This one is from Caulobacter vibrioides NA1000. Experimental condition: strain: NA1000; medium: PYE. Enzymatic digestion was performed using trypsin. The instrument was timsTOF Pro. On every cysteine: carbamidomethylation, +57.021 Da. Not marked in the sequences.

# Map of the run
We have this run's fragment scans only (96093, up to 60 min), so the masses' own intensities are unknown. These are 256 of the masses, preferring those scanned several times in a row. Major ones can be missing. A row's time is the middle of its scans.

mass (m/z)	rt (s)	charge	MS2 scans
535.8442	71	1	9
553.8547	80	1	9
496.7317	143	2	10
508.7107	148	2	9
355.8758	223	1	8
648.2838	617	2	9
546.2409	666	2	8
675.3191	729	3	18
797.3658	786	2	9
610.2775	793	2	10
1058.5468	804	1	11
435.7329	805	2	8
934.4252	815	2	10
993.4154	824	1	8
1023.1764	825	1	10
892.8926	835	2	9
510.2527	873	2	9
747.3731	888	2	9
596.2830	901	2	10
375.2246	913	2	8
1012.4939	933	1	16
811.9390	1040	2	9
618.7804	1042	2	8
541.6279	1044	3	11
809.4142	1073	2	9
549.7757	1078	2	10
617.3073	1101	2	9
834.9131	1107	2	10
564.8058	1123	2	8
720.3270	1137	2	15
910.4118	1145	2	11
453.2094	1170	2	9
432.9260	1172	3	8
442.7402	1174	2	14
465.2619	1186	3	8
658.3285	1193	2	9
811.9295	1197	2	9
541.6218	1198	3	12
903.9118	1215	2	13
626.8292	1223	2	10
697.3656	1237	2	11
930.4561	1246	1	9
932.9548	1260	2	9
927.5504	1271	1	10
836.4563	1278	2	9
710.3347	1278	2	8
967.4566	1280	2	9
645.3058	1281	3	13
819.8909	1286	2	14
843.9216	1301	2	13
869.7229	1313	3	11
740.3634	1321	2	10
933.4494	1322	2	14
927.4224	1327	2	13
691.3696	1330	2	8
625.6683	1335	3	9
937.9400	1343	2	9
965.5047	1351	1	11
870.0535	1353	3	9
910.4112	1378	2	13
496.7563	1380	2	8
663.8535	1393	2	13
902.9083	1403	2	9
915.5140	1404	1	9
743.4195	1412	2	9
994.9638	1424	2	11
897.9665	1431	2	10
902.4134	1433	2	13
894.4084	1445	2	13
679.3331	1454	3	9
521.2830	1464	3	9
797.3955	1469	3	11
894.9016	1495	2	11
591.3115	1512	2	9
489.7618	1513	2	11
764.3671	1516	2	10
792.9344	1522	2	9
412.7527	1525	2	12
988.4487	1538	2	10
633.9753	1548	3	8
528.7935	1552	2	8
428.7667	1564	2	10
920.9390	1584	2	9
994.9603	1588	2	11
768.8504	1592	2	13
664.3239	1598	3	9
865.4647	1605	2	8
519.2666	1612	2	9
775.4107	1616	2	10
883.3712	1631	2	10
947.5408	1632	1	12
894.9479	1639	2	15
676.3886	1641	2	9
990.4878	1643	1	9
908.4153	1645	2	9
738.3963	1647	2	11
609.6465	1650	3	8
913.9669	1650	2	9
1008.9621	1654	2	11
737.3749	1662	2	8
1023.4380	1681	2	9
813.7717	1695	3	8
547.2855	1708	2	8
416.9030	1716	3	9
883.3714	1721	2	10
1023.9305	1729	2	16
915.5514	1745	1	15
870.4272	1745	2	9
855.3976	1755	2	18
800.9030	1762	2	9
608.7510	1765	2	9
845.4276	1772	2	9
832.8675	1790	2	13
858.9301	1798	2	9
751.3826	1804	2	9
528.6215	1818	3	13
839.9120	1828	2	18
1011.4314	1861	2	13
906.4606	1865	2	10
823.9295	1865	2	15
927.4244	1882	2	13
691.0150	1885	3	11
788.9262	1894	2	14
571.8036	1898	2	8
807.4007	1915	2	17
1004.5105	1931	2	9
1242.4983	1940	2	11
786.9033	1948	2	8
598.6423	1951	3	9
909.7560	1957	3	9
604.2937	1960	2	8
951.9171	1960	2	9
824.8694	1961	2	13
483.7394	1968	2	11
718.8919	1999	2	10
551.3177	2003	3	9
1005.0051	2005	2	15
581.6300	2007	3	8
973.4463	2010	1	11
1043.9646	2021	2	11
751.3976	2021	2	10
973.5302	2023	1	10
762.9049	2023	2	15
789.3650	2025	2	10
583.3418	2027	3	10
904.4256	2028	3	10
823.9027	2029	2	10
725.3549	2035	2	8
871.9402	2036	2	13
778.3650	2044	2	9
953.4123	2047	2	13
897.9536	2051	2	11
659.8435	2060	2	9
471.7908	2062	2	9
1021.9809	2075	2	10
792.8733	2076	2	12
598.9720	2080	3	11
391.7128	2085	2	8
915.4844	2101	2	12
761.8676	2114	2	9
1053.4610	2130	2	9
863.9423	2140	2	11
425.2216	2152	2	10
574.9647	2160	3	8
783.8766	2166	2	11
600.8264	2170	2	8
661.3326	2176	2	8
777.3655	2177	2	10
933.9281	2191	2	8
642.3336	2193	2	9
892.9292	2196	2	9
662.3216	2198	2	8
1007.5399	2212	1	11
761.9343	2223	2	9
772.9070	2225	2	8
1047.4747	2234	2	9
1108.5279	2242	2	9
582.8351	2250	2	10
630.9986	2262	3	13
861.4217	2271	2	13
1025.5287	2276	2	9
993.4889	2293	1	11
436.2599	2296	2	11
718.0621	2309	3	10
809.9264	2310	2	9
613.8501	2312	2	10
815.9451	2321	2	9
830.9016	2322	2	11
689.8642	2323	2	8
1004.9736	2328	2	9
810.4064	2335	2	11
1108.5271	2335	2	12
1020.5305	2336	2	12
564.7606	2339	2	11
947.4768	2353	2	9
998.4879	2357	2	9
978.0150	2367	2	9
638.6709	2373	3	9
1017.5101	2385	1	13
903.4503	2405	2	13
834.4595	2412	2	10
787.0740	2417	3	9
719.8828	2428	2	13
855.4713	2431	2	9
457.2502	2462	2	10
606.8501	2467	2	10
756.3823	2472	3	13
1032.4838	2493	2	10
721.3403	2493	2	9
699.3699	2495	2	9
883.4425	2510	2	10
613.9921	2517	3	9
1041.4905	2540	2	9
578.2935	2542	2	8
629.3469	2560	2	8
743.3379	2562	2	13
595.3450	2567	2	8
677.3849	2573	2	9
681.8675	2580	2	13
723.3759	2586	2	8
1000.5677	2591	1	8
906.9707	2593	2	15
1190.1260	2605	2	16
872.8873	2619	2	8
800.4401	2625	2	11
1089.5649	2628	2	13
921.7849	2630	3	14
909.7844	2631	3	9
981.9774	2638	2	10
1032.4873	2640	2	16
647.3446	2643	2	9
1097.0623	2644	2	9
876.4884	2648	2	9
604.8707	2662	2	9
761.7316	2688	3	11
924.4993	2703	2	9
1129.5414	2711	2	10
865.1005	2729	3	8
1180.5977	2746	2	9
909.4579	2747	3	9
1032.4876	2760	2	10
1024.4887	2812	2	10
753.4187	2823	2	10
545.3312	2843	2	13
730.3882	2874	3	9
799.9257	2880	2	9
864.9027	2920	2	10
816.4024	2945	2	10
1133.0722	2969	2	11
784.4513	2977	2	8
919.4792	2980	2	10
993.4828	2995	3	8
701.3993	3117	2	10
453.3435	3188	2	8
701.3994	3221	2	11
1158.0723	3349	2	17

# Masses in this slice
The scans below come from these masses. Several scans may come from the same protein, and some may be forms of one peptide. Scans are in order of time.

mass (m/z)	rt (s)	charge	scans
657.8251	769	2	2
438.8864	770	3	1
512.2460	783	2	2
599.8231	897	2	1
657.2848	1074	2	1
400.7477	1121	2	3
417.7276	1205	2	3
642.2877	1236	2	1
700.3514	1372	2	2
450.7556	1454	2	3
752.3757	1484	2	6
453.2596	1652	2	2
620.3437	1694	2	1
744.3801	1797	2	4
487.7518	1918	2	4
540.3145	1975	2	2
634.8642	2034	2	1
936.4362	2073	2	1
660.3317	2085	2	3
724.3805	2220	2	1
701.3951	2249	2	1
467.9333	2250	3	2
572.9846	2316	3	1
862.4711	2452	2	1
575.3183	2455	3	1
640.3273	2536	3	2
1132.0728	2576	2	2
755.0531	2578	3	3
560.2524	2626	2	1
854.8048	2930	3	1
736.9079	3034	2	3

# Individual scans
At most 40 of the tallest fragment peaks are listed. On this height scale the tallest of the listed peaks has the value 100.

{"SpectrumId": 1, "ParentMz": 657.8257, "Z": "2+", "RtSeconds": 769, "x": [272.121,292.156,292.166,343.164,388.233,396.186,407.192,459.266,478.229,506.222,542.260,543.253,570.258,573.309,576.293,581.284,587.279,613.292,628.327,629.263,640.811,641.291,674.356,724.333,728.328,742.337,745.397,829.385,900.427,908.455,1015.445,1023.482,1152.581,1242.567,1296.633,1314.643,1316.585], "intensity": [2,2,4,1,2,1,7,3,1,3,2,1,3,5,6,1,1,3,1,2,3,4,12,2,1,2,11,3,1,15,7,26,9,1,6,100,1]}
Matched peaks: 388.233 [y4]; 459.266 [y5 +A]; 573.309 [y6 +N]; 674.356 [y7 +T]; 745.397 [y8 +A]; 908.455 [y9 +Y]; 1023.482 [y10 +D]; 576.293 [y11^2 +K]; 292.166 [b2 +YK]; 407.192 [b3 +D]; 570.258 [b4 +Y]; 641.291 [b5 +A]; 742.337 [b6 +T]; 724.333 [b6-H2O]; 542.260 [a4]; 1314.643 [precursor]; 478.229 [int KDYA]
Peptide call: YKDYATNAAAAR, probability 99%
Source protein: Thiazole synthase (thiG, B8GWN0)
Another precursor seems to contribute: AAGVDATVDDHSR, charge 2, m/z 657.30; its peaks: 629.263 [y5]; 728.328 [y6]; 1015.445 [y9]; 1242.567 [y12]

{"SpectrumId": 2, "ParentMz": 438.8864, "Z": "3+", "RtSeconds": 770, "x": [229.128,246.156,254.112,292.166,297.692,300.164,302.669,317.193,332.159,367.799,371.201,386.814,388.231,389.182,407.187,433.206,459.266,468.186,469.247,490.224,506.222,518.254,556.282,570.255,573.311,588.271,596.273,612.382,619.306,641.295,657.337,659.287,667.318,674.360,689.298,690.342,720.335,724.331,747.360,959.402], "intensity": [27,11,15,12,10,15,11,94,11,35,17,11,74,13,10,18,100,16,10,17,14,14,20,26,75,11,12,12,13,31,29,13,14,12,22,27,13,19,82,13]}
Same neutral mass as scan 1, in a different charge state and at about the same time. Shared peaks include that scan's b2, b3, b4, b5, y4, y5, y6 and y7.
Matched peaks: 246.156 [y2 +AR]; 317.193 [y3 +A]; 388.231 [y4 +A]; 459.266 [y5 +A]; 573.311 [y6 +N]; 674.360 [y7 +T]; 292.166 [b2 +YK]; 407.187 [b3 +D]; 570.255 [b4 +Y]; 641.295 [b5 +A]; 229.128 [y2-NH3]; 300.164 [y3-NH3]; 371.201 [y4-NH3]; 556.282 [y6-NH3]; 657.337 [y7-NH3]; 389.182 [b3-H2O]; 724.331 [b6-H2O]; 433.206 [precursor-NH3^3]
Peptide call: YKDYATNAAAAR, probability 99%
Source protein: Thiazole synthase (thiG, B8GWN0)

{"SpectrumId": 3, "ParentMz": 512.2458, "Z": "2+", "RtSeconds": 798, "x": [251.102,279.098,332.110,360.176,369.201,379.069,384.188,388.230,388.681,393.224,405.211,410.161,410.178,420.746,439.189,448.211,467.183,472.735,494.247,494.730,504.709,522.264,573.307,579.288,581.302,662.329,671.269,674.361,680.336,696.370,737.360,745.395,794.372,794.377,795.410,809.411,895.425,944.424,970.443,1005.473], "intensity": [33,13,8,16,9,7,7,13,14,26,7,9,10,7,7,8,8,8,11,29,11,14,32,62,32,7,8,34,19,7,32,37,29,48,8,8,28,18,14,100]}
Compared with scan 1, this peptide measures about 291.16 Da lighter. Recurring here: scan 1's y4, y6, y7 and y8. Moved by the same mass: that scan's b4 to 279.098 (b2 here).
Matched peaks: 388.230 [y4]; 573.307 [y6 +NA]; 674.361 [y7 +T]; 745.395 [y8 +A]; 279.098 [b2 +DY]; 251.102 [a2]
Peptide call: DYATNAAAAR, probability 90%
Source protein: Thiazole synthase (thiG, B8GWN0)

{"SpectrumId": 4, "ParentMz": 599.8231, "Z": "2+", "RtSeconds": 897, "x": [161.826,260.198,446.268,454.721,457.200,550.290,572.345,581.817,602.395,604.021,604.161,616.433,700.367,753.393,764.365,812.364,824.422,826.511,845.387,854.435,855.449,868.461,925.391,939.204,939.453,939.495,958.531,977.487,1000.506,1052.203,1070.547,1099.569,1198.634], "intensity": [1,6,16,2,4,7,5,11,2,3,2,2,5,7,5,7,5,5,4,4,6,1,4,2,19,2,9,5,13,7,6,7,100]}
Matched peaks: 260.198 [y2 +LK]; 446.268 [y4 +AD]; 1000.506 [y9]; 1099.569 [y10 +V]; 550.290 [y10^2]; 753.393 [b7]; 824.422 [b8 +A]; 939.453 [b9 +D]; 854.435 [y8-NH3]; 1198.634 [precursor]
Peptide call: VVEGRPDADLK, probability 99%
Source protein: Tryptophan halogenase (CCNA_02897, A0A0H3CDD3)

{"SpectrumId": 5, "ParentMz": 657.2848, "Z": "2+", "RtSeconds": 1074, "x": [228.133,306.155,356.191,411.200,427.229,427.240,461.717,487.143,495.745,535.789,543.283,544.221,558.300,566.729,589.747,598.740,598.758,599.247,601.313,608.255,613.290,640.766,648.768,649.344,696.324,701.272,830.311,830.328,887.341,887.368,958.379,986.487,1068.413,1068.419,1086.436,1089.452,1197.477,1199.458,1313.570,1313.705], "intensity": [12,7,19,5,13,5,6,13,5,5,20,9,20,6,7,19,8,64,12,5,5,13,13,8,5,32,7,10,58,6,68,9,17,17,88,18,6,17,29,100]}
Matched peaks: nothing assigned
Peptide call: no reliable match

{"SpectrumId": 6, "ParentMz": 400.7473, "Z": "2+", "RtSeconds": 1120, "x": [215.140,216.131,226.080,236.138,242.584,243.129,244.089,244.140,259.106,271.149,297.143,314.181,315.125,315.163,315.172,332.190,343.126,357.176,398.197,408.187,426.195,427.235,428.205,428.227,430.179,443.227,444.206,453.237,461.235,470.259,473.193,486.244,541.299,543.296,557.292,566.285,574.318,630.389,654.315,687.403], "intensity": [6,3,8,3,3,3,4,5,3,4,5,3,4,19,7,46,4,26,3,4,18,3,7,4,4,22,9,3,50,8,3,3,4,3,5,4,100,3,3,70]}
Matched peaks: 332.190 [y3 +NAK]; 461.235 [y4 +E]; 574.318 [y5 +I]; 687.403 [y6 +I]; 314.181 [y3-H2O]; 315.163 [y3-NH3]; 443.227 [y4-H2O]; 444.206 [y4-NH3]; 557.292 [y5-NH3]; 357.176 [int IEN]; 470.259 [int IIEN]
Peptide call: IIIENAK, probability 98%
Source protein: Thiazole synthase (thiG, B8GWN0)

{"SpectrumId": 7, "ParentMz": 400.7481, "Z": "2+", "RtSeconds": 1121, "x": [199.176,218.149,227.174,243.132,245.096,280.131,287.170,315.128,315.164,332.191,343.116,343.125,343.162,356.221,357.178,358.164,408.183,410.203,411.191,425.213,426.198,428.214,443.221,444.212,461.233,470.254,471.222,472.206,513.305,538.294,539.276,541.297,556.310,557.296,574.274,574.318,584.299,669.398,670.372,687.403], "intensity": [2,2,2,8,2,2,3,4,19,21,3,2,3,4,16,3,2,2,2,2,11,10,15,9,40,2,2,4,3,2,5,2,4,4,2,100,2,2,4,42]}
Same precursor as scan 6 and at about the same time. Shared peaks include that scan's y3, y4, y5 and y6.
Matched peaks: 218.149 [y2 +AK]; 332.191 [y3 +N]; 461.233 [y4 +E]; 574.318 [y5 +I]; 687.403 [y6 +I]; 227.174 [b2 +II]; 315.164 [y3-NH3]; 443.221 [y4-H2O]; 444.212 [y4-NH3]; 556.310 [y5-H2O]; 557.296 [y5-NH3]; 670.372 [y6-NH3]; 243.132 [int IE]; 315.128 [int ENA]; 357.178 [int IEN]; 428.214 [int IENA]
Peptide call: IIIENAK, probability 99%
Source protein: Thiazole synthase (thiG, B8GWN0)

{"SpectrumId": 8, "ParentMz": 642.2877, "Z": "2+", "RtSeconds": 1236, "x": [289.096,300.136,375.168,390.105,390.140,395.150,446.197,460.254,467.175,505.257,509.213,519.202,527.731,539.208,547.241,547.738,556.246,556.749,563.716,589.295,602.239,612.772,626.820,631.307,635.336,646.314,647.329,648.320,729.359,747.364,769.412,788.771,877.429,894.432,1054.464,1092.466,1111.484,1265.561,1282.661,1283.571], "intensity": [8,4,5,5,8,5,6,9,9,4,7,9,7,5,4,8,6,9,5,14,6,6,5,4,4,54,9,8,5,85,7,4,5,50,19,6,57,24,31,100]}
Matched peaks: 460.254 [y4]; 589.295 [y5 +E]; 646.314 [y6 +G]; 747.364 [y7 +T]; 894.432 [y8 +F]; 1054.464 [y9 +C]; 527.731 [y9^2]; 1111.484 [y10 +G]; 556.246 [y10^2]; 390.140 [b4]; 729.359 [y7-H2O]; 547.241 [y10-H2O^2]; 547.738 [y10-NH3^2]; 519.202 [b5-H2O]; 1283.571 [precursor]; 289.096 [int AGC]
Peptide call: TAGCFTGEDAVR, probability 99%
Source protein: Thiazole synthase (thiG, B8GWN0)

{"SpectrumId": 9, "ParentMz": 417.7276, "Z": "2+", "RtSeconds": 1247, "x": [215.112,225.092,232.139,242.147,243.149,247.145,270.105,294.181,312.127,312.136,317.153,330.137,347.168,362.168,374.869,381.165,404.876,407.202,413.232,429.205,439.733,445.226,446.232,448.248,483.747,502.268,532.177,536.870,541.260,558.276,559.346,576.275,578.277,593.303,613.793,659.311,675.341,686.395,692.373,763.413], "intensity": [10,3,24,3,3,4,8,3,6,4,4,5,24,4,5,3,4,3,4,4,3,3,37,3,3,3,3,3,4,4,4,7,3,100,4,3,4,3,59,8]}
Matched peaks: 232.139 [y2 +GR]; 347.168 [y3 +D]; 446.232 [y4 +V]; 593.303 [y5 +F]; 692.373 [y6 +V]; 763.413 [y7 +A]; 242.147 [b3 +AAV]; 215.112 [y2-NH3]; 330.137 [y3-NH3]; 429.205 [y4-NH3]; 576.275 [y5-NH3]; 675.341 [y6-NH3]; 247.145 [int VF]; 362.168 [int FVD]
Peptide call: AAVFVDGR, probability 99%
Source protein: Xaa-pro aminopeptidase (CCNA_01593, A0A0H3C8H0)

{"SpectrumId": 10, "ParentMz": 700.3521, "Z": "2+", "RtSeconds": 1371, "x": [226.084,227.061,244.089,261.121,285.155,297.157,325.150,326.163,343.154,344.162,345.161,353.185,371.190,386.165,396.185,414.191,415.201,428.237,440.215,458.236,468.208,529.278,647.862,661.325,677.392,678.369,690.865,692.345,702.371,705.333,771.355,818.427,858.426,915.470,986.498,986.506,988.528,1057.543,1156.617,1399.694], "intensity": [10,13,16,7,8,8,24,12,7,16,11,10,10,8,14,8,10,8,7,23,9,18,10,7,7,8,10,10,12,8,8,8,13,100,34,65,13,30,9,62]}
Matched peaks: 705.333 [y5]; 818.427 [y6 +L]; 915.470 [y7 +P]; 458.236 [y7^2]; 986.506 [y8 +A]; 1057.543 [y9 +A]; 529.278 [y9^2]; 1156.617 [y10 +V]; 244.089 [b2 +EN]; 343.154 [b3 +V]; 414.191 [b4 +A]; 858.426 [b8]; 226.084 [b2-H2O]; 325.150 [b3-H2O]; 396.185 [b4-H2O]; 468.208 [b5-NH3]; 1399.694 [precursor]; 285.155 [int NVA]
Peptide call: ENVAAPLYEHTR, probability 99%
Source protein: ABC transporter ATP-binding protein (CCNA_02404, A0A0H3C8Z9)

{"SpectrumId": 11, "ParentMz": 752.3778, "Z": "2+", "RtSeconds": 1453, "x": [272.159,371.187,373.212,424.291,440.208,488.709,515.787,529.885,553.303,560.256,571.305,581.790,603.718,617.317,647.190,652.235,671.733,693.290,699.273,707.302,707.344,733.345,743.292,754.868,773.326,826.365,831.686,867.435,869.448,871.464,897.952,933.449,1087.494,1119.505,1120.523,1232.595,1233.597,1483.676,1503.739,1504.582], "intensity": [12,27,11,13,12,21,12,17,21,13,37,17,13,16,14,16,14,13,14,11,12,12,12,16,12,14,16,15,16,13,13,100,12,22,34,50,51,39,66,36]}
Matched peaks: 933.449 [y8]; 1119.505 [y10 +GE]; 560.256 [y10^2]; 1232.595 [y11 +I]; 272.159 [b3 +TVA]; 571.305 [b6 +IGE]; 869.448 [y8-CH4SO]; 1503.739 [precursor]; 1233.597 [y11+i]
Peptide call: TVAIGEPSAEM(ox)VQR, probability 60%
Source protein: Xaa-pro aminopeptidase (CCNA_01593, A0A0H3C8H0), if the peptide is right

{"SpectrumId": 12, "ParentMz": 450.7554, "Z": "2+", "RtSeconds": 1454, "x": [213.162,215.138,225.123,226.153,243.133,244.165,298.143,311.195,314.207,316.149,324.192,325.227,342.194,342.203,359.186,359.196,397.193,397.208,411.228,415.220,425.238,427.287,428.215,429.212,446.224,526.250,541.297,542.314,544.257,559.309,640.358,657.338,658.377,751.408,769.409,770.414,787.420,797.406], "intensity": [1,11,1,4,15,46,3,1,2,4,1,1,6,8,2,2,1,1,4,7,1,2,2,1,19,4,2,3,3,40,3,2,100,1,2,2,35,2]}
Matched peaks: 244.165 [y2 +PK]; 359.196 [y3 +D]; 446.224 [y4 +S]; 559.309 [y5 +L]; 658.377 [y6 +V]; 787.420 [y7 +E]; 243.133 [b2 +LE]; 342.203 [b3 +V]; 542.314 [b5 +LS]; 657.338 [b6 +D]; 226.153 [y2-H2O]; 428.215 [y4-H2O]; 541.297 [y5-H2O]; 640.358 [y6-H2O]; 769.409 [y7-H2O]; 225.123 [b2-H2O]; 324.192 [b3-H2O]; 215.138 [a2]; 314.207 [a3]; 316.149 [int LSD]; 415.220 [int VLSD]
Peptide call: LEVLSDPK, probability 99%
Source protein: Thiazole synthase (thiG, B8GWN0)

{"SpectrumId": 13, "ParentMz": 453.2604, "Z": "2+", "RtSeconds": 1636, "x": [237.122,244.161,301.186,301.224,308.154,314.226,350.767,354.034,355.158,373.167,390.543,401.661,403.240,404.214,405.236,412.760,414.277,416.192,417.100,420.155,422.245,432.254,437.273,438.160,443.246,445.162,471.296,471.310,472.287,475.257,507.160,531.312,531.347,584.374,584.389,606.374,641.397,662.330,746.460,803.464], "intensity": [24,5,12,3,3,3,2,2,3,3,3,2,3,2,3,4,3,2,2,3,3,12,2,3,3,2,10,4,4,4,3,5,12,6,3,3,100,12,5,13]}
Matched peaks: 244.161 [y2 +PK]; 301.186 [y3 +G]; 414.277 [y4 +I]; 471.296 [y5 +G]; 584.374 [y6 +I]; 641.397 [y7 +G]; 237.122 [a2]
Peptide call: TYGIGIGPK, probability 99%
Source protein: Uncharacterized protein (CCNA_03121, A0A0H3CCF2)

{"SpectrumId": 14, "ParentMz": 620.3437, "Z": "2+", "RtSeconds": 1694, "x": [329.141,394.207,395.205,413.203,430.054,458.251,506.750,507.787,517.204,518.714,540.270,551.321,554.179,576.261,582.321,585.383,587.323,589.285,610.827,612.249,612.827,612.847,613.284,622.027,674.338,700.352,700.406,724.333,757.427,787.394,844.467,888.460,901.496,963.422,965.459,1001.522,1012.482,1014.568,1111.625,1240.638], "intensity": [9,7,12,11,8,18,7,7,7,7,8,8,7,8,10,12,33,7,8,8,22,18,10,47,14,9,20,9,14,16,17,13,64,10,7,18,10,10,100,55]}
Matched peaks: 587.323 [y5]; 700.406 [y6 +L]; 757.427 [y7 +G]; 844.467 [y8 +S]; 901.496 [y9 +G]; 1014.568 [y10 +I]; 507.787 [y10^2]; 1111.625 [y11 +P]; 540.270 [b7]
Peptide call: GAPIGSGLGIQNR, probability 99%
Source protein: Thiazole synthase (thiG, B8GWN0)

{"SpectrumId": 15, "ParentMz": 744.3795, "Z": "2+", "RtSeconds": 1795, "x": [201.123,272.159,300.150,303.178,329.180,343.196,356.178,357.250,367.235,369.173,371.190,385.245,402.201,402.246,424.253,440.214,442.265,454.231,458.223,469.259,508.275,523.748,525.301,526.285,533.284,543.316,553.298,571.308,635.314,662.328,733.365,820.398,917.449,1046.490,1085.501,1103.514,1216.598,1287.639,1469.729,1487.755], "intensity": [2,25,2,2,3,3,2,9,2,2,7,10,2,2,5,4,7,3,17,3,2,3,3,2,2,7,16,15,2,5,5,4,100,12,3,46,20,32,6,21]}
Matched peaks: 303.178 [y2 +QR]; 402.246 [y3 +V]; 533.284 [y4 +M]; 662.328 [y5 +E]; 733.365 [y6 +A]; 820.398 [y7 +S]; 917.449 [y8 +P]; 1046.490 [y9 +E]; 523.748 [y9^2]; 1103.514 [y10 +G]; 1216.598 [y11 +I]; 1287.639 [y12 +A]; 201.123 [b2 +TV]; 272.159 [b3 +A]; 385.245 [b4 +I]; 442.265 [b5 +G]; 571.308 [b6 +E]; 1085.501 [y10-H2O]; 635.314 [y12-H2O^2]; 367.235 [b4-H2O]; 424.253 [b5-H2O]; 553.298 [b6-H2O]; 357.250 [a4]; 543.316 [a6]; 1487.755 [precursor]; 371.190 [int AIGE]
Peptide call: TVAIGEPSAEMVQR, probability 99%
Source protein: Xaa-pro aminopeptidase (CCNA_01593, A0A0H3C8H0)

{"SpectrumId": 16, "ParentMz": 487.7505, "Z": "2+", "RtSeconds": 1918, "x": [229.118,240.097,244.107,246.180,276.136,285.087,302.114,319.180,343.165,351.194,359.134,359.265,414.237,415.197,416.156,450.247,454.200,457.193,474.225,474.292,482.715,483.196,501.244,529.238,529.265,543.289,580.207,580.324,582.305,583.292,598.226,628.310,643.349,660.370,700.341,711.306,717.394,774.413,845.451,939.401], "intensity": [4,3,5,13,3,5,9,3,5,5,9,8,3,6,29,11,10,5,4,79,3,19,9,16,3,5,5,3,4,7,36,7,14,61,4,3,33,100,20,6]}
Matched peaks: 246.180 [y2 +VK]; 359.265 [y3 +L]; 474.292 [y4 +D]; 660.370 [y5 +W]; 717.394 [y6 +G]; 774.413 [y7 +G]; 845.451 [y8 +A]; 643.349 [y5-NH3]; 240.097 [b3-H2O]; 483.196 [b5-H2O]; 598.226 [b6-H2O]; 711.306 [b7-H2O]; 229.118 [int DL]; 244.107 [int GW]; 302.114 [int WD]; 359.134 [int GWD]; 415.197 [int WDL]; 416.156 [int GGWD]
Peptide call: EAGGWDLVK, probability 99%
Source protein: Thiazole synthase (thiG, B8GWN0)

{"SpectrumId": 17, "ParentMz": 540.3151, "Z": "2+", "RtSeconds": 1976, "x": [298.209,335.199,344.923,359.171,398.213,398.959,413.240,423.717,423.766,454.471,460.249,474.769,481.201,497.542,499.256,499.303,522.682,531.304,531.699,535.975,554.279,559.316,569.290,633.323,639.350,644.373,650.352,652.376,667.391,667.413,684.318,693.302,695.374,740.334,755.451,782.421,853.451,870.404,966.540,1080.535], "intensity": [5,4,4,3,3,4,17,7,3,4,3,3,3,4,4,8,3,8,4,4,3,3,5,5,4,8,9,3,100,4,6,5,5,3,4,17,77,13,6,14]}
Matched peaks: 499.303 [y4]; 667.391 [y6 +PA]; 782.421 [y7 +D]; 853.451 [y8 +A]; 966.540 [y9 +L]; 298.209 [b3 +LLA]; 413.240 [b4 +D]; 695.374 [b7 +PAN]; 650.352 [y6-NH3]; 474.769 [y9-H2O^2]; 531.304 [precursor-H2O^2]
Peptide call: LLADPANPLR, probability 99%
Source protein: Probable membrane transporter protein (CCNA_00376, A0A0H3C3G2)

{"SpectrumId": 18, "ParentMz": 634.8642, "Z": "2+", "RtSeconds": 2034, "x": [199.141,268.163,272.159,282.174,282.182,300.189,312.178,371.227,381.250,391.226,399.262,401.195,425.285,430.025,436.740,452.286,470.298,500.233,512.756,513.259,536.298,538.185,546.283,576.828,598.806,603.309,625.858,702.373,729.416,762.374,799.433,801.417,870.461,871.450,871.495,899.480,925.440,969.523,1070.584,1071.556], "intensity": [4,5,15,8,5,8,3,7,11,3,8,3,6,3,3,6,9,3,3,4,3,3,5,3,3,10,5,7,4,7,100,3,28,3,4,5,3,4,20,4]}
Matched peaks: 546.283 [y4]; 603.309 [y5 +G]; 702.373 [y6 +V]; 799.433 [y7 +P]; 870.461 [y8 +A]; 969.523 [y9 +V]; 1070.584 [y10 +T]; 199.141 [b2 +VV]; 300.189 [b3 +T]; 399.262 [b4 +V]; 470.298 [b5 +A]; 576.828 [y11-NH3^2]; 282.182 [b3-H2O]; 381.250 [b4-H2O]; 452.286 [b5-H2O]; 625.858 [precursor-H2O^2]; 268.163 [int VAP]; 272.159 [int TVA]; 371.227 [int VTVA]
Peptide call: VVTVAPVGELER, probability 99%
Source protein: ABC transporter ATP-binding protein (CCNA_02404, A0A0H3C8Z9)

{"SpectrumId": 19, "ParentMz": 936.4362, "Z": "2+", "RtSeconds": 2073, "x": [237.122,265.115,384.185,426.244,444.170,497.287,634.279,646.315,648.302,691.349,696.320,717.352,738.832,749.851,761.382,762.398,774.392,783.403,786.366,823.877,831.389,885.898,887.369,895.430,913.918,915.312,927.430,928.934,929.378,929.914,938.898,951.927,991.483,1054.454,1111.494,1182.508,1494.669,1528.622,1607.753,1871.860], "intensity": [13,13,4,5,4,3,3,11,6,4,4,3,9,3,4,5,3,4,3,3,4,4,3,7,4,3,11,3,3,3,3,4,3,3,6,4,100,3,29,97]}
Against scan 8, this peptide measures about 588.30 Da heavier. The peaks in common include that scan's y6, y9 and y10.
Matched peaks: 646.315 [y6]; 1054.454 [y9 +CFT]; 1111.494 [y10 +G]; 1182.508 [y11 +A]; 1494.669 [y14 +PNT]; 1607.753 [y15 +L]; 885.898 [y16^2 +Y]; 265.115 [b2 +TY]; 761.382 [b7]; 738.832 [y14-H2O^2]; 237.122 [a2]; 927.430 [precursor-H2O^2]; 1871.860 [precursor]; 384.185 [int PNTA]
Peptide call: TYLPNTAGCFTGEDAVR, probability 90%
Source protein: Thiazole synthase (thiG, B8GWN0)

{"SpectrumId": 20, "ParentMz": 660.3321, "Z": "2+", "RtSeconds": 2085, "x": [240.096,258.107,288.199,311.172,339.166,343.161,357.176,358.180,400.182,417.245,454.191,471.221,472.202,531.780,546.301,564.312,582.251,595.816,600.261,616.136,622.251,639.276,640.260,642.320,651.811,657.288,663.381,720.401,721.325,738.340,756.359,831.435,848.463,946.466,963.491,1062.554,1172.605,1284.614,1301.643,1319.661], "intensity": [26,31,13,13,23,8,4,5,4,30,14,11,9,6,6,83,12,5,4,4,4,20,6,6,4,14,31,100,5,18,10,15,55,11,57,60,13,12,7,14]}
Matched peaks: 288.199 [y2 +IR]; 417.245 [y3 +E]; 564.312 [y4 +F]; 663.381 [y5 +V]; 720.401 [y6 +G]; 848.463 [y7 +Q]; 963.491 [y8 +D]; 1062.554 [y9 +V]; 531.780 [y9^2]; 595.816 [y10^2 +Q]; 258.107 [b2 +EQ]; 357.176 [b3 +V]; 472.202 [b4 +D]; 600.261 [b5 +Q]; 657.288 [b6 +G]; 756.359 [b7 +V]; 546.301 [y4-H2O]; 831.435 [y7-NH3]; 946.466 [y8-NH3]; 1172.605 [y10-H2O]; 240.096 [b2-H2O]; 339.166 [b3-H2O]; 454.191 [b4-H2O]; 582.251 [b5-H2O]; 639.276 [b6-H2O]; 640.260 [b6-NH3]; 738.340 [b7-H2O]; 651.811 [precursor-NH3^2]; 1319.661 [precursor]; 343.161 [int QVD]; 400.182 [int VDQG]; 471.221 [int QVDQ]
Peptide call: EQVDQGVFEIR, probability 99%
Source protein: Xaa-pro aminopeptidase (CCNA_01593, A0A0H3C8H0)

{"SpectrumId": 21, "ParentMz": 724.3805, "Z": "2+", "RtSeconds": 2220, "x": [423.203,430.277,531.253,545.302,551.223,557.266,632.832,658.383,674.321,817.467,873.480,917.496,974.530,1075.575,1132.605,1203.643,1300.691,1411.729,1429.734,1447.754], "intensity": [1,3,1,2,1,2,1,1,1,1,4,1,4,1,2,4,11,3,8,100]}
Matched peaks: 430.277 [y4]; 545.302 [y5 +D]; 658.383 [y6 +I]; 873.480 [y9 +GSA]; 974.530 [y10 +T]; 1075.575 [y11 +T]; 1132.605 [y12 +G]; 1203.643 [y13 +A]; 1300.691 [y14 +P]; 557.266 [b6-H2O]; 1447.754 [precursor]
Peptide call: FPAGTTGSAIDALAR, probability 99%
Source protein: Xaa-pro aminopeptidase (CCNA_01593, A0A0H3C8H0)

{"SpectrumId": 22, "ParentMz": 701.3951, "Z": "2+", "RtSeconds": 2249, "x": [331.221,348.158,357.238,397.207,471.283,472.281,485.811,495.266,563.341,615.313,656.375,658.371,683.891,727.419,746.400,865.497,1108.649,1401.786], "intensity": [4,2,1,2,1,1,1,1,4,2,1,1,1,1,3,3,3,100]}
Matched peaks: 331.221 [y2 +RR]; 656.375 [y5 +PID]; 727.419 [y6 +A]; 471.283 [y8^2 +TL]; 563.341 [y10^2 +AL]; 348.158 [b3 +FEA]; 746.400 [b7]; 1108.649 [y10-NH3]; 1401.786 [precursor]
Peptide call: FEALTLAPIDRR, probability 90%
Source protein: Xaa-pro aminopeptidase (CCNA_01593, A0A0H3C8H0)

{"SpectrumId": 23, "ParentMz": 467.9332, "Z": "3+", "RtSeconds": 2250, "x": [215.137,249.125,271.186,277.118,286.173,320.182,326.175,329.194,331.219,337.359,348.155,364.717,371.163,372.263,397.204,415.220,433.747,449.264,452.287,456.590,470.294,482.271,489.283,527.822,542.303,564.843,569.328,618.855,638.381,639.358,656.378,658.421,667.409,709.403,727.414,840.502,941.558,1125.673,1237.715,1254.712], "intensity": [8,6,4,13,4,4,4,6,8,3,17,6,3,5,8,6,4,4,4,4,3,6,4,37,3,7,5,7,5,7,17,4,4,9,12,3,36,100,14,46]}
Same neutral mass as scan 22, in a different charge state and at about the same time. The peaks in common include scan 22's b3, y2, y5 and y6.
Matched peaks: 331.219 [y2 +RR]; 656.378 [y5 +PID]; 727.414 [y6 +A]; 840.502 [y7 +L]; 941.558 [y8 +T]; 527.822 [y9^2 +L]; 1125.673 [y10 +A]; 1254.712 [y11 +E]; 277.118 [b2 +FE]; 348.155 [b3 +A]; 542.303 [y4-NH3]; 639.358 [y5-NH3]; 320.182 [y5-NH3^2]; 709.403 [y6-H2O]; 618.855 [y11-H2O^2]; 249.125 [a2]; 215.137 [int LT]; 415.220 [int EALT]; 482.271 [int PIDR]
Peptide call: FEALTLAPIDRR, probability 99%
Source protein: Xaa-pro aminopeptidase (CCNA_01593, A0A0H3C8H0)

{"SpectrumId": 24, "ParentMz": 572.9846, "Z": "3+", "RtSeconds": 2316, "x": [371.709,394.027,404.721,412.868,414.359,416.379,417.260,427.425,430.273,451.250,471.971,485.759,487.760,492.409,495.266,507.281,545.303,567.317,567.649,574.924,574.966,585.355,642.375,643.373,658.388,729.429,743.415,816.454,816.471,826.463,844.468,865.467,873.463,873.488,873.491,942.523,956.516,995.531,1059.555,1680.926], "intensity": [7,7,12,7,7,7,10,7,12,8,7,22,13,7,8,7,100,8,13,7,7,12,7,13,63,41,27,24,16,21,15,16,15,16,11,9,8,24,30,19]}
Compared with scan 21, this peptide measures about 269.19 Da heavier. The peaks in common include scan 21's y4, y5, y6 and y9.
Matched peaks: 430.273 [y4]; 545.303 [y5 +D]; 658.388 [y6 +I]; 729.429 [y7 +A]; 816.454 [y8 +S]; 873.488 [y9 +G]; 487.760 [y10^2 +T]; 417.260 [b3 +LRF]; 585.355 [b5 +PA]; 642.375 [b6 +G]; 743.415 [b7 +T]; 844.468 [b8 +T]; 451.250 [b9^2 +G]; 1059.555 [b11 +SA]; 956.516 [y10-H2O]; 826.463 [b8-H2O]; 485.759 [b10-H2O^2]; 816.471 [a8]; 567.317 [precursor-NH3^3]; 567.649 [precursor-NH3^3+i]
Peptide call: LRFPAGTTGSAIDALAR, probability 99%
Source protein: Xaa-pro aminopeptidase (CCNA_01593, A0A0H3C8H0)

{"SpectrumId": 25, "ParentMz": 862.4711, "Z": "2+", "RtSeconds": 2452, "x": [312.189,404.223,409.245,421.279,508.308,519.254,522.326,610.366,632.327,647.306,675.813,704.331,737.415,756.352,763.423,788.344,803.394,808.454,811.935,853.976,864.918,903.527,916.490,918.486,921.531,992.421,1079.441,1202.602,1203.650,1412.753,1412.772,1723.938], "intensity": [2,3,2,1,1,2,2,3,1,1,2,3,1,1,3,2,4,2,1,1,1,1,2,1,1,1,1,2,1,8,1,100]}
Matched peaks: 404.223 [y4]; 519.254 [y5 +D]; 704.331 [y7 +NA]; 803.394 [y8 +V]; 916.490 [y9 +I]; 1202.602 [y12 +SQA]; 1412.753 [y14 +PL]; 763.423 [y15^2 +L]; 811.935 [y16^2 +P]; 312.189 [b3 +TPL]; 409.245 [b4 +P]; 522.326 [b5 +L]; 737.415 [b7 +SQ]; 808.454 [b8 +A]; 921.531 [b9 +I]; 903.527 [b9-H2O]; 421.279 [int PLPL]; 508.308 [int PLPLS]
Peptide call: TPLPLSQAIVNADGTAR, probability 99%
Source protein: Xaa-pro aminopeptidase (CCNA_01593, A0A0H3C8H0)

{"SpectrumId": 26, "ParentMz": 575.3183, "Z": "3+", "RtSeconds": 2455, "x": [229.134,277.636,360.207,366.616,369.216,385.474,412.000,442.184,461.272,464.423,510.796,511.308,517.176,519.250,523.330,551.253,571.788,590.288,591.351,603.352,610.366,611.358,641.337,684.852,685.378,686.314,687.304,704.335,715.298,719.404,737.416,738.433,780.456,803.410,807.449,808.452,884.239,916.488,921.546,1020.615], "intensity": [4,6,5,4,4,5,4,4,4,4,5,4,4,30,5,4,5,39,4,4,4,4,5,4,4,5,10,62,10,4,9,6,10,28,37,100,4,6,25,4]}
Same neutral mass as scan 25, at another charge and at about the same time. Recurring here: scan 25's b7, b8, b9, y5, y7, y8 and y9.
Matched peaks: 519.250 [y5]; 590.288 [y6 +A]; 704.335 [y7 +N]; 803.410 [y8 +V]; 916.488 [y9 +I]; 737.416 [b7]; 808.452 [b8 +A]; 921.546 [b9 +I]; 1020.615 [b10 +V]; 686.314 [y7-H2O]; 687.304 [y7-NH3]; 591.351 [b6-H2O]; 719.404 [b7-H2O]
Peptide call: TPLPLSQAIVNADGTAR, probability 90%
Source protein: Xaa-pro aminopeptidase (CCNA_01593, A0A0H3C8H0)

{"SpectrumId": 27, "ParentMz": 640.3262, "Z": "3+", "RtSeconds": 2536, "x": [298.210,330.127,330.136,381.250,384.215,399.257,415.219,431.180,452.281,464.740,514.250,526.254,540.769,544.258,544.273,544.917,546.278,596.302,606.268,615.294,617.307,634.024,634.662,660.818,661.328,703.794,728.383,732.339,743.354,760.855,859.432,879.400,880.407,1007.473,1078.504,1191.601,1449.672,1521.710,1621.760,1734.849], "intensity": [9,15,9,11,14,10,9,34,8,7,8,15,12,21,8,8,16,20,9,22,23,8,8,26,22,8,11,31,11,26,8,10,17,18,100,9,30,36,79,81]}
Matched peaks: 546.278 [y4]; 617.307 [y5 +A]; 732.339 [y6 +D]; 879.400 [y7 +F]; 1007.473 [y8 +Q]; 1078.504 [y9 +A]; 1191.601 [y10 +I]; 596.302 [y10^2]; 660.818 [y11^2 +E]; 1449.672 [y12 +E]; 760.855 [y13^2 +A]; 1621.760 [y14 +T]; 1734.849 [y15 +L]; 298.210 [b3 +ALL]; 399.257 [b4 +T]; 728.383 [b7 +AEE]; 381.250 [b4-H2O]; 452.281 [b5-H2O]; 634.662 [precursor-NH3^3]; 330.127 [int AEE]; 415.219 [int LTAE]
Peptide call: ALLTAEEIAQFDAYHAR, probability 99%
Source protein: Xaa-pro aminopeptidase (CCNA_01593, A0A0H3C8H0)

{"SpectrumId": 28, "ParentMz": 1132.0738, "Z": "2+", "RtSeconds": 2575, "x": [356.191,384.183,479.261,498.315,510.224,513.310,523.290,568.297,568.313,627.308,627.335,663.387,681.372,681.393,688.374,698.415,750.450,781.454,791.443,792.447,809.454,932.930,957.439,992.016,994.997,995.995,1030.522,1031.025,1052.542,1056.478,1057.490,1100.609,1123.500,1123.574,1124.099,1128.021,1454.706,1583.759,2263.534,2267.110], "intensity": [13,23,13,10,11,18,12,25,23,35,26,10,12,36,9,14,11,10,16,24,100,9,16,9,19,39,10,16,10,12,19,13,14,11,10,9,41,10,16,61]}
Matched peaks: 627.308 [y5]; 957.439 [y8 +SNE]; 1454.706 [y13]; 384.183 [b4]; 568.313 [b6 +IA]; 681.393 [b7 +L]; 809.454 [b8 +Q]; 479.261 [b5-H2O]; 663.387 [b7-H2O]; 791.443 [b8-H2O]; 356.191 [a4]; 781.454 [a8]; 1123.574 [precursor-NH3^2]
Peptide call: APNTIALQPGMIVSNEPGYYK, probability 90%
Source protein: Xaa-pro aminopeptidase (CCNA_01593, A0A0H3C8H0)

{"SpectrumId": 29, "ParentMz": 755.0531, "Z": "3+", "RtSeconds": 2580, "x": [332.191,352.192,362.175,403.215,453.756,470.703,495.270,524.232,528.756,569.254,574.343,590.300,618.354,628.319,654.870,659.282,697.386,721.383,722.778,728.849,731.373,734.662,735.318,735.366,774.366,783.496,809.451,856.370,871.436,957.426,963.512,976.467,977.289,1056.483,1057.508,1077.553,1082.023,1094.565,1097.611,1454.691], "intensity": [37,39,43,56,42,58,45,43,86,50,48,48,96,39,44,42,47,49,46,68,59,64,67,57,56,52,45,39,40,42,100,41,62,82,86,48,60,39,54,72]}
Same neutral mass as scan 28, in a different charge state and at about the same time. The peaks in common include that scan's b8, y8 and y13.
Matched peaks: 957.426 [y8]; 1056.483 [y9 +V]; 528.756 [y9^2]; 1454.691 [y13]; 731.373 [y20^3]; 809.451 [b8]; 963.512 [b10 +PG]; 1094.565 [b11 +M]; 470.703 [y8-NH3^2]; 1077.553 [b11-NH3]
Peptide call: APNTIALQPGMIVSNEPGYYK, probability 90%
Source protein: Xaa-pro aminopeptidase (CCNA_01593, A0A0H3C8H0)

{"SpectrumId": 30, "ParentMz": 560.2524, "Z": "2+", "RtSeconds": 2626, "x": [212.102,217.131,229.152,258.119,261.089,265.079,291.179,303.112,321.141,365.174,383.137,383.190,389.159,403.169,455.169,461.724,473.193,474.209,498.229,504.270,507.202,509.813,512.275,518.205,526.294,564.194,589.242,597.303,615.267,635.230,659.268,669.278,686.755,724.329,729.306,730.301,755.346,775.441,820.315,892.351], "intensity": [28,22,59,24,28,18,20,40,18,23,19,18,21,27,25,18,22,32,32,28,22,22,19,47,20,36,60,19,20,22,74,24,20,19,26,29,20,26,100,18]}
Matched peaks: 229.152 [y2 +PL]; 258.119 [b2 +AW]; 389.159 [b3 +M]; 518.205 [b4 +E]; 589.242 [b5 +A]; 820.315 [b7 +AC]; 303.112 [int AAC]
Peptide call: AWMEAACAPL, probability 99%
Source protein: Xaa-pro aminopeptidase (CCNA_01593, A0A0H3C8H0)

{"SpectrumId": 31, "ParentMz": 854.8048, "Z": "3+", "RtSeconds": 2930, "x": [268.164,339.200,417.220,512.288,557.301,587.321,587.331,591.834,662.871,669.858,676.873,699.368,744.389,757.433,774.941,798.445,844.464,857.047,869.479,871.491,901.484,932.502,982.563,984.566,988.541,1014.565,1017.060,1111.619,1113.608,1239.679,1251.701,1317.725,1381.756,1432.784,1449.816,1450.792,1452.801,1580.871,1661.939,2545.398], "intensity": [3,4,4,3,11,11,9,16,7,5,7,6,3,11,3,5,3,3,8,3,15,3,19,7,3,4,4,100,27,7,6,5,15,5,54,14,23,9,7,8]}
Compared with scan 14, this peptide measures about 1322.72 Da heavier. Recurring here: scan 14's y5, y7, y8, y9, y10 and y11.
Matched peaks: 417.220 [y3 +QNR]; 587.331 [y5 +GI]; 757.433 [y7 +GL]; 844.464 [y8 +S]; 901.484 [y9 +G]; 1014.565 [y10 +I]; 1111.619 [y11 +P]; 591.834 [y12^2 +A]; 1239.679 [y13 +G]; 676.873 [y14^2 +L]; 1449.816 [y15 +P]; 1580.871 [y16 +M]; 699.368 [b7]; 798.445 [b8 +V]; 869.479 [b9 +A]; 982.563 [b10 +I]; 1113.608 [b11 +M]; 557.301 [b11^2]; 774.941 [b16^2]; 1661.939 [b17 +I]; 988.541 [b21^2]; 1017.060 [b22^2 +G]; 1432.784 [y15-NH3]; 268.164 [int PLG]; 339.200 [int PLGA]
Peptide call: KLEEAGAVAIMPLGAPIGSGLGIQNR, probability 99%
Source protein: Thiazole synthase (thiG, B8GWN0)

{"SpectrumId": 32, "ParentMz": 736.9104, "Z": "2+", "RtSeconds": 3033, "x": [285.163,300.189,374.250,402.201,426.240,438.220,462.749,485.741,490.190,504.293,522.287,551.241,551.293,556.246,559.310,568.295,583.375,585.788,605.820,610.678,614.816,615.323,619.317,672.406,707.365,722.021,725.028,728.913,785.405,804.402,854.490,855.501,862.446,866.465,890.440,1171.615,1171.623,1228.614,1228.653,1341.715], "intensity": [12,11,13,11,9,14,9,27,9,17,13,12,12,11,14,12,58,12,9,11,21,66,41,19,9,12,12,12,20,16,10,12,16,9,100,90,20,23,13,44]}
Matched peaks: 583.375 [y6]; 854.490 [y9 +PSS]; 504.293 [b4]; 619.317 [b5 +D]; 402.201 [b7^2 +PS]; 890.440 [b8 +S]; 1171.615 [b11 +PLA]; 1228.614 [b12 +G]; 614.816 [b12^2]; 1341.715 [b13 +L]; 785.405 [b7-H2O]; 485.741 [b9-NH3^2]; 605.820 [b12-H2O^2]
Peptide call: RLYADPSSPLAGLI, probability 99%
Source protein: Thiazole synthase (thiG, B8GWN0)

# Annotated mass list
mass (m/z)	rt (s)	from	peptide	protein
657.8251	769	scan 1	YKDYATNAAAAR	thiG
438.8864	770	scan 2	YKDYATNAAAAR	thiG
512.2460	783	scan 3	DYATNAAAAR	thiG
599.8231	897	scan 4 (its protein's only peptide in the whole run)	VVEGRPDADLK	Tryptophan halogenase (A0A0H3CDD3) (rests on one peptide)
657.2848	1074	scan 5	unknown	-
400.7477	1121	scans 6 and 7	IIIENAK	thiG
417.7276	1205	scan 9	AAVFVDGR	Xaa-pro aminopeptidase (A0A0H3C8H0)
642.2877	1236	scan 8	TAGCFTGEDAVR	thiG
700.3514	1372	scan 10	ENVAAPLYEHTR	ABC transporter ATP-binding protein (A0A0H3C8Z9)
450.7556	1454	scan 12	LEVLSDPK	thiG
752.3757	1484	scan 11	TVAIGEPSAEM(ox)VQR (uncertain)	Xaa-pro aminopeptidase (A0A0H3C8H0), if the peptide is right
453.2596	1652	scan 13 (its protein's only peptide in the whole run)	TYGIGIGPK	Uncharacterized protein (A0A0H3CCF2) (rests on one peptide)
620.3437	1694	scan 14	GAPIGSGLGIQNR	thiG
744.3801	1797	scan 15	TVAIGEPSAEMVQR	Xaa-pro aminopeptidase (A0A0H3C8H0)
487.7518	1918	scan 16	EAGGWDLVK	thiG
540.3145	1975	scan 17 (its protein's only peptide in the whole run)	LLADPANPLR	Probable membrane transporter protein (A0A0H3C3G2) (rests on one peptide)
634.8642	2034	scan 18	VVTVAPVGELER	ABC transporter ATP-binding protein (A0A0H3C8Z9)
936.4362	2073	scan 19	TYLPNTAGCFTGEDAVR	thiG
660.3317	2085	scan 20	EQVDQGVFEIR	Xaa-pro aminopeptidase (A0A0H3C8H0)
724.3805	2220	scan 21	FPAGTTGSAIDALAR	Xaa-pro aminopeptidase (A0A0H3C8H0)
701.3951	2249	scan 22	FEALTLAPIDRR	Xaa-pro aminopeptidase (A0A0H3C8H0)
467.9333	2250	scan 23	FEALTLAPIDRR	Xaa-pro aminopeptidase (A0A0H3C8H0)
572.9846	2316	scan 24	LRFPAGTTGSAIDALAR	Xaa-pro aminopeptidase (A0A0H3C8H0)
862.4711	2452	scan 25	TPLPLSQAIVNADGTAR	Xaa-pro aminopeptidase (A0A0H3C8H0)
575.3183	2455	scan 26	TPLPLSQAIVNADGTAR	Xaa-pro aminopeptidase (A0A0H3C8H0)
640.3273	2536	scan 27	ALLTAEEIAQFDAYHAR	Xaa-pro aminopeptidase (A0A0H3C8H0)
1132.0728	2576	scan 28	APNTIALQPGMIVSNEPGYYK	Xaa-pro aminopeptidase (A0A0H3C8H0)
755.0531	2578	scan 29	APNTIALQPGMIVSNEPGYYK	Xaa-pro aminopeptidase (A0A0H3C8H0)
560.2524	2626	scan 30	AWMEAACAPL	Xaa-pro aminopeptidase (A0A0H3C8H0)
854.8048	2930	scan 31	KLEEAGAVAIMPLGAPIGSGLGIQNR	thiG
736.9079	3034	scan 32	RLYADPSSPLAGLI	thiG

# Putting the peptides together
- Scans 1, 2, 3, 6, 7, 8, 12, 14, 16, 19, 31 and 32: 10 peptides of Thiazole synthase (thiG, B8GWN0). These scans cover residues 36-47, 81-97, 104-120, 156-181, 186-192 and 256-269 of its 269 residues.
- Scans 9, 15, 20, 21, 22, 23, 24, 25, 26, 27, 28, 29 and 30: 10 peptides of Xaa-pro aminopeptidase (CCNA_01593, A0A0H3C8H0). These scans cover residues 73-80, 87-97, 220-236, 420-433, 447-463, 497-517, 547-558, 563-579 and 594-603 of its 603 residues. Scan 11 may belong here too.
- Scans 10 and 18: 2 peptides of ABC transporter ATP-binding protein (CCNA_02404, A0A0H3C8Z9). These scans cover residues 116-127 and 236-247 of its 278 residues.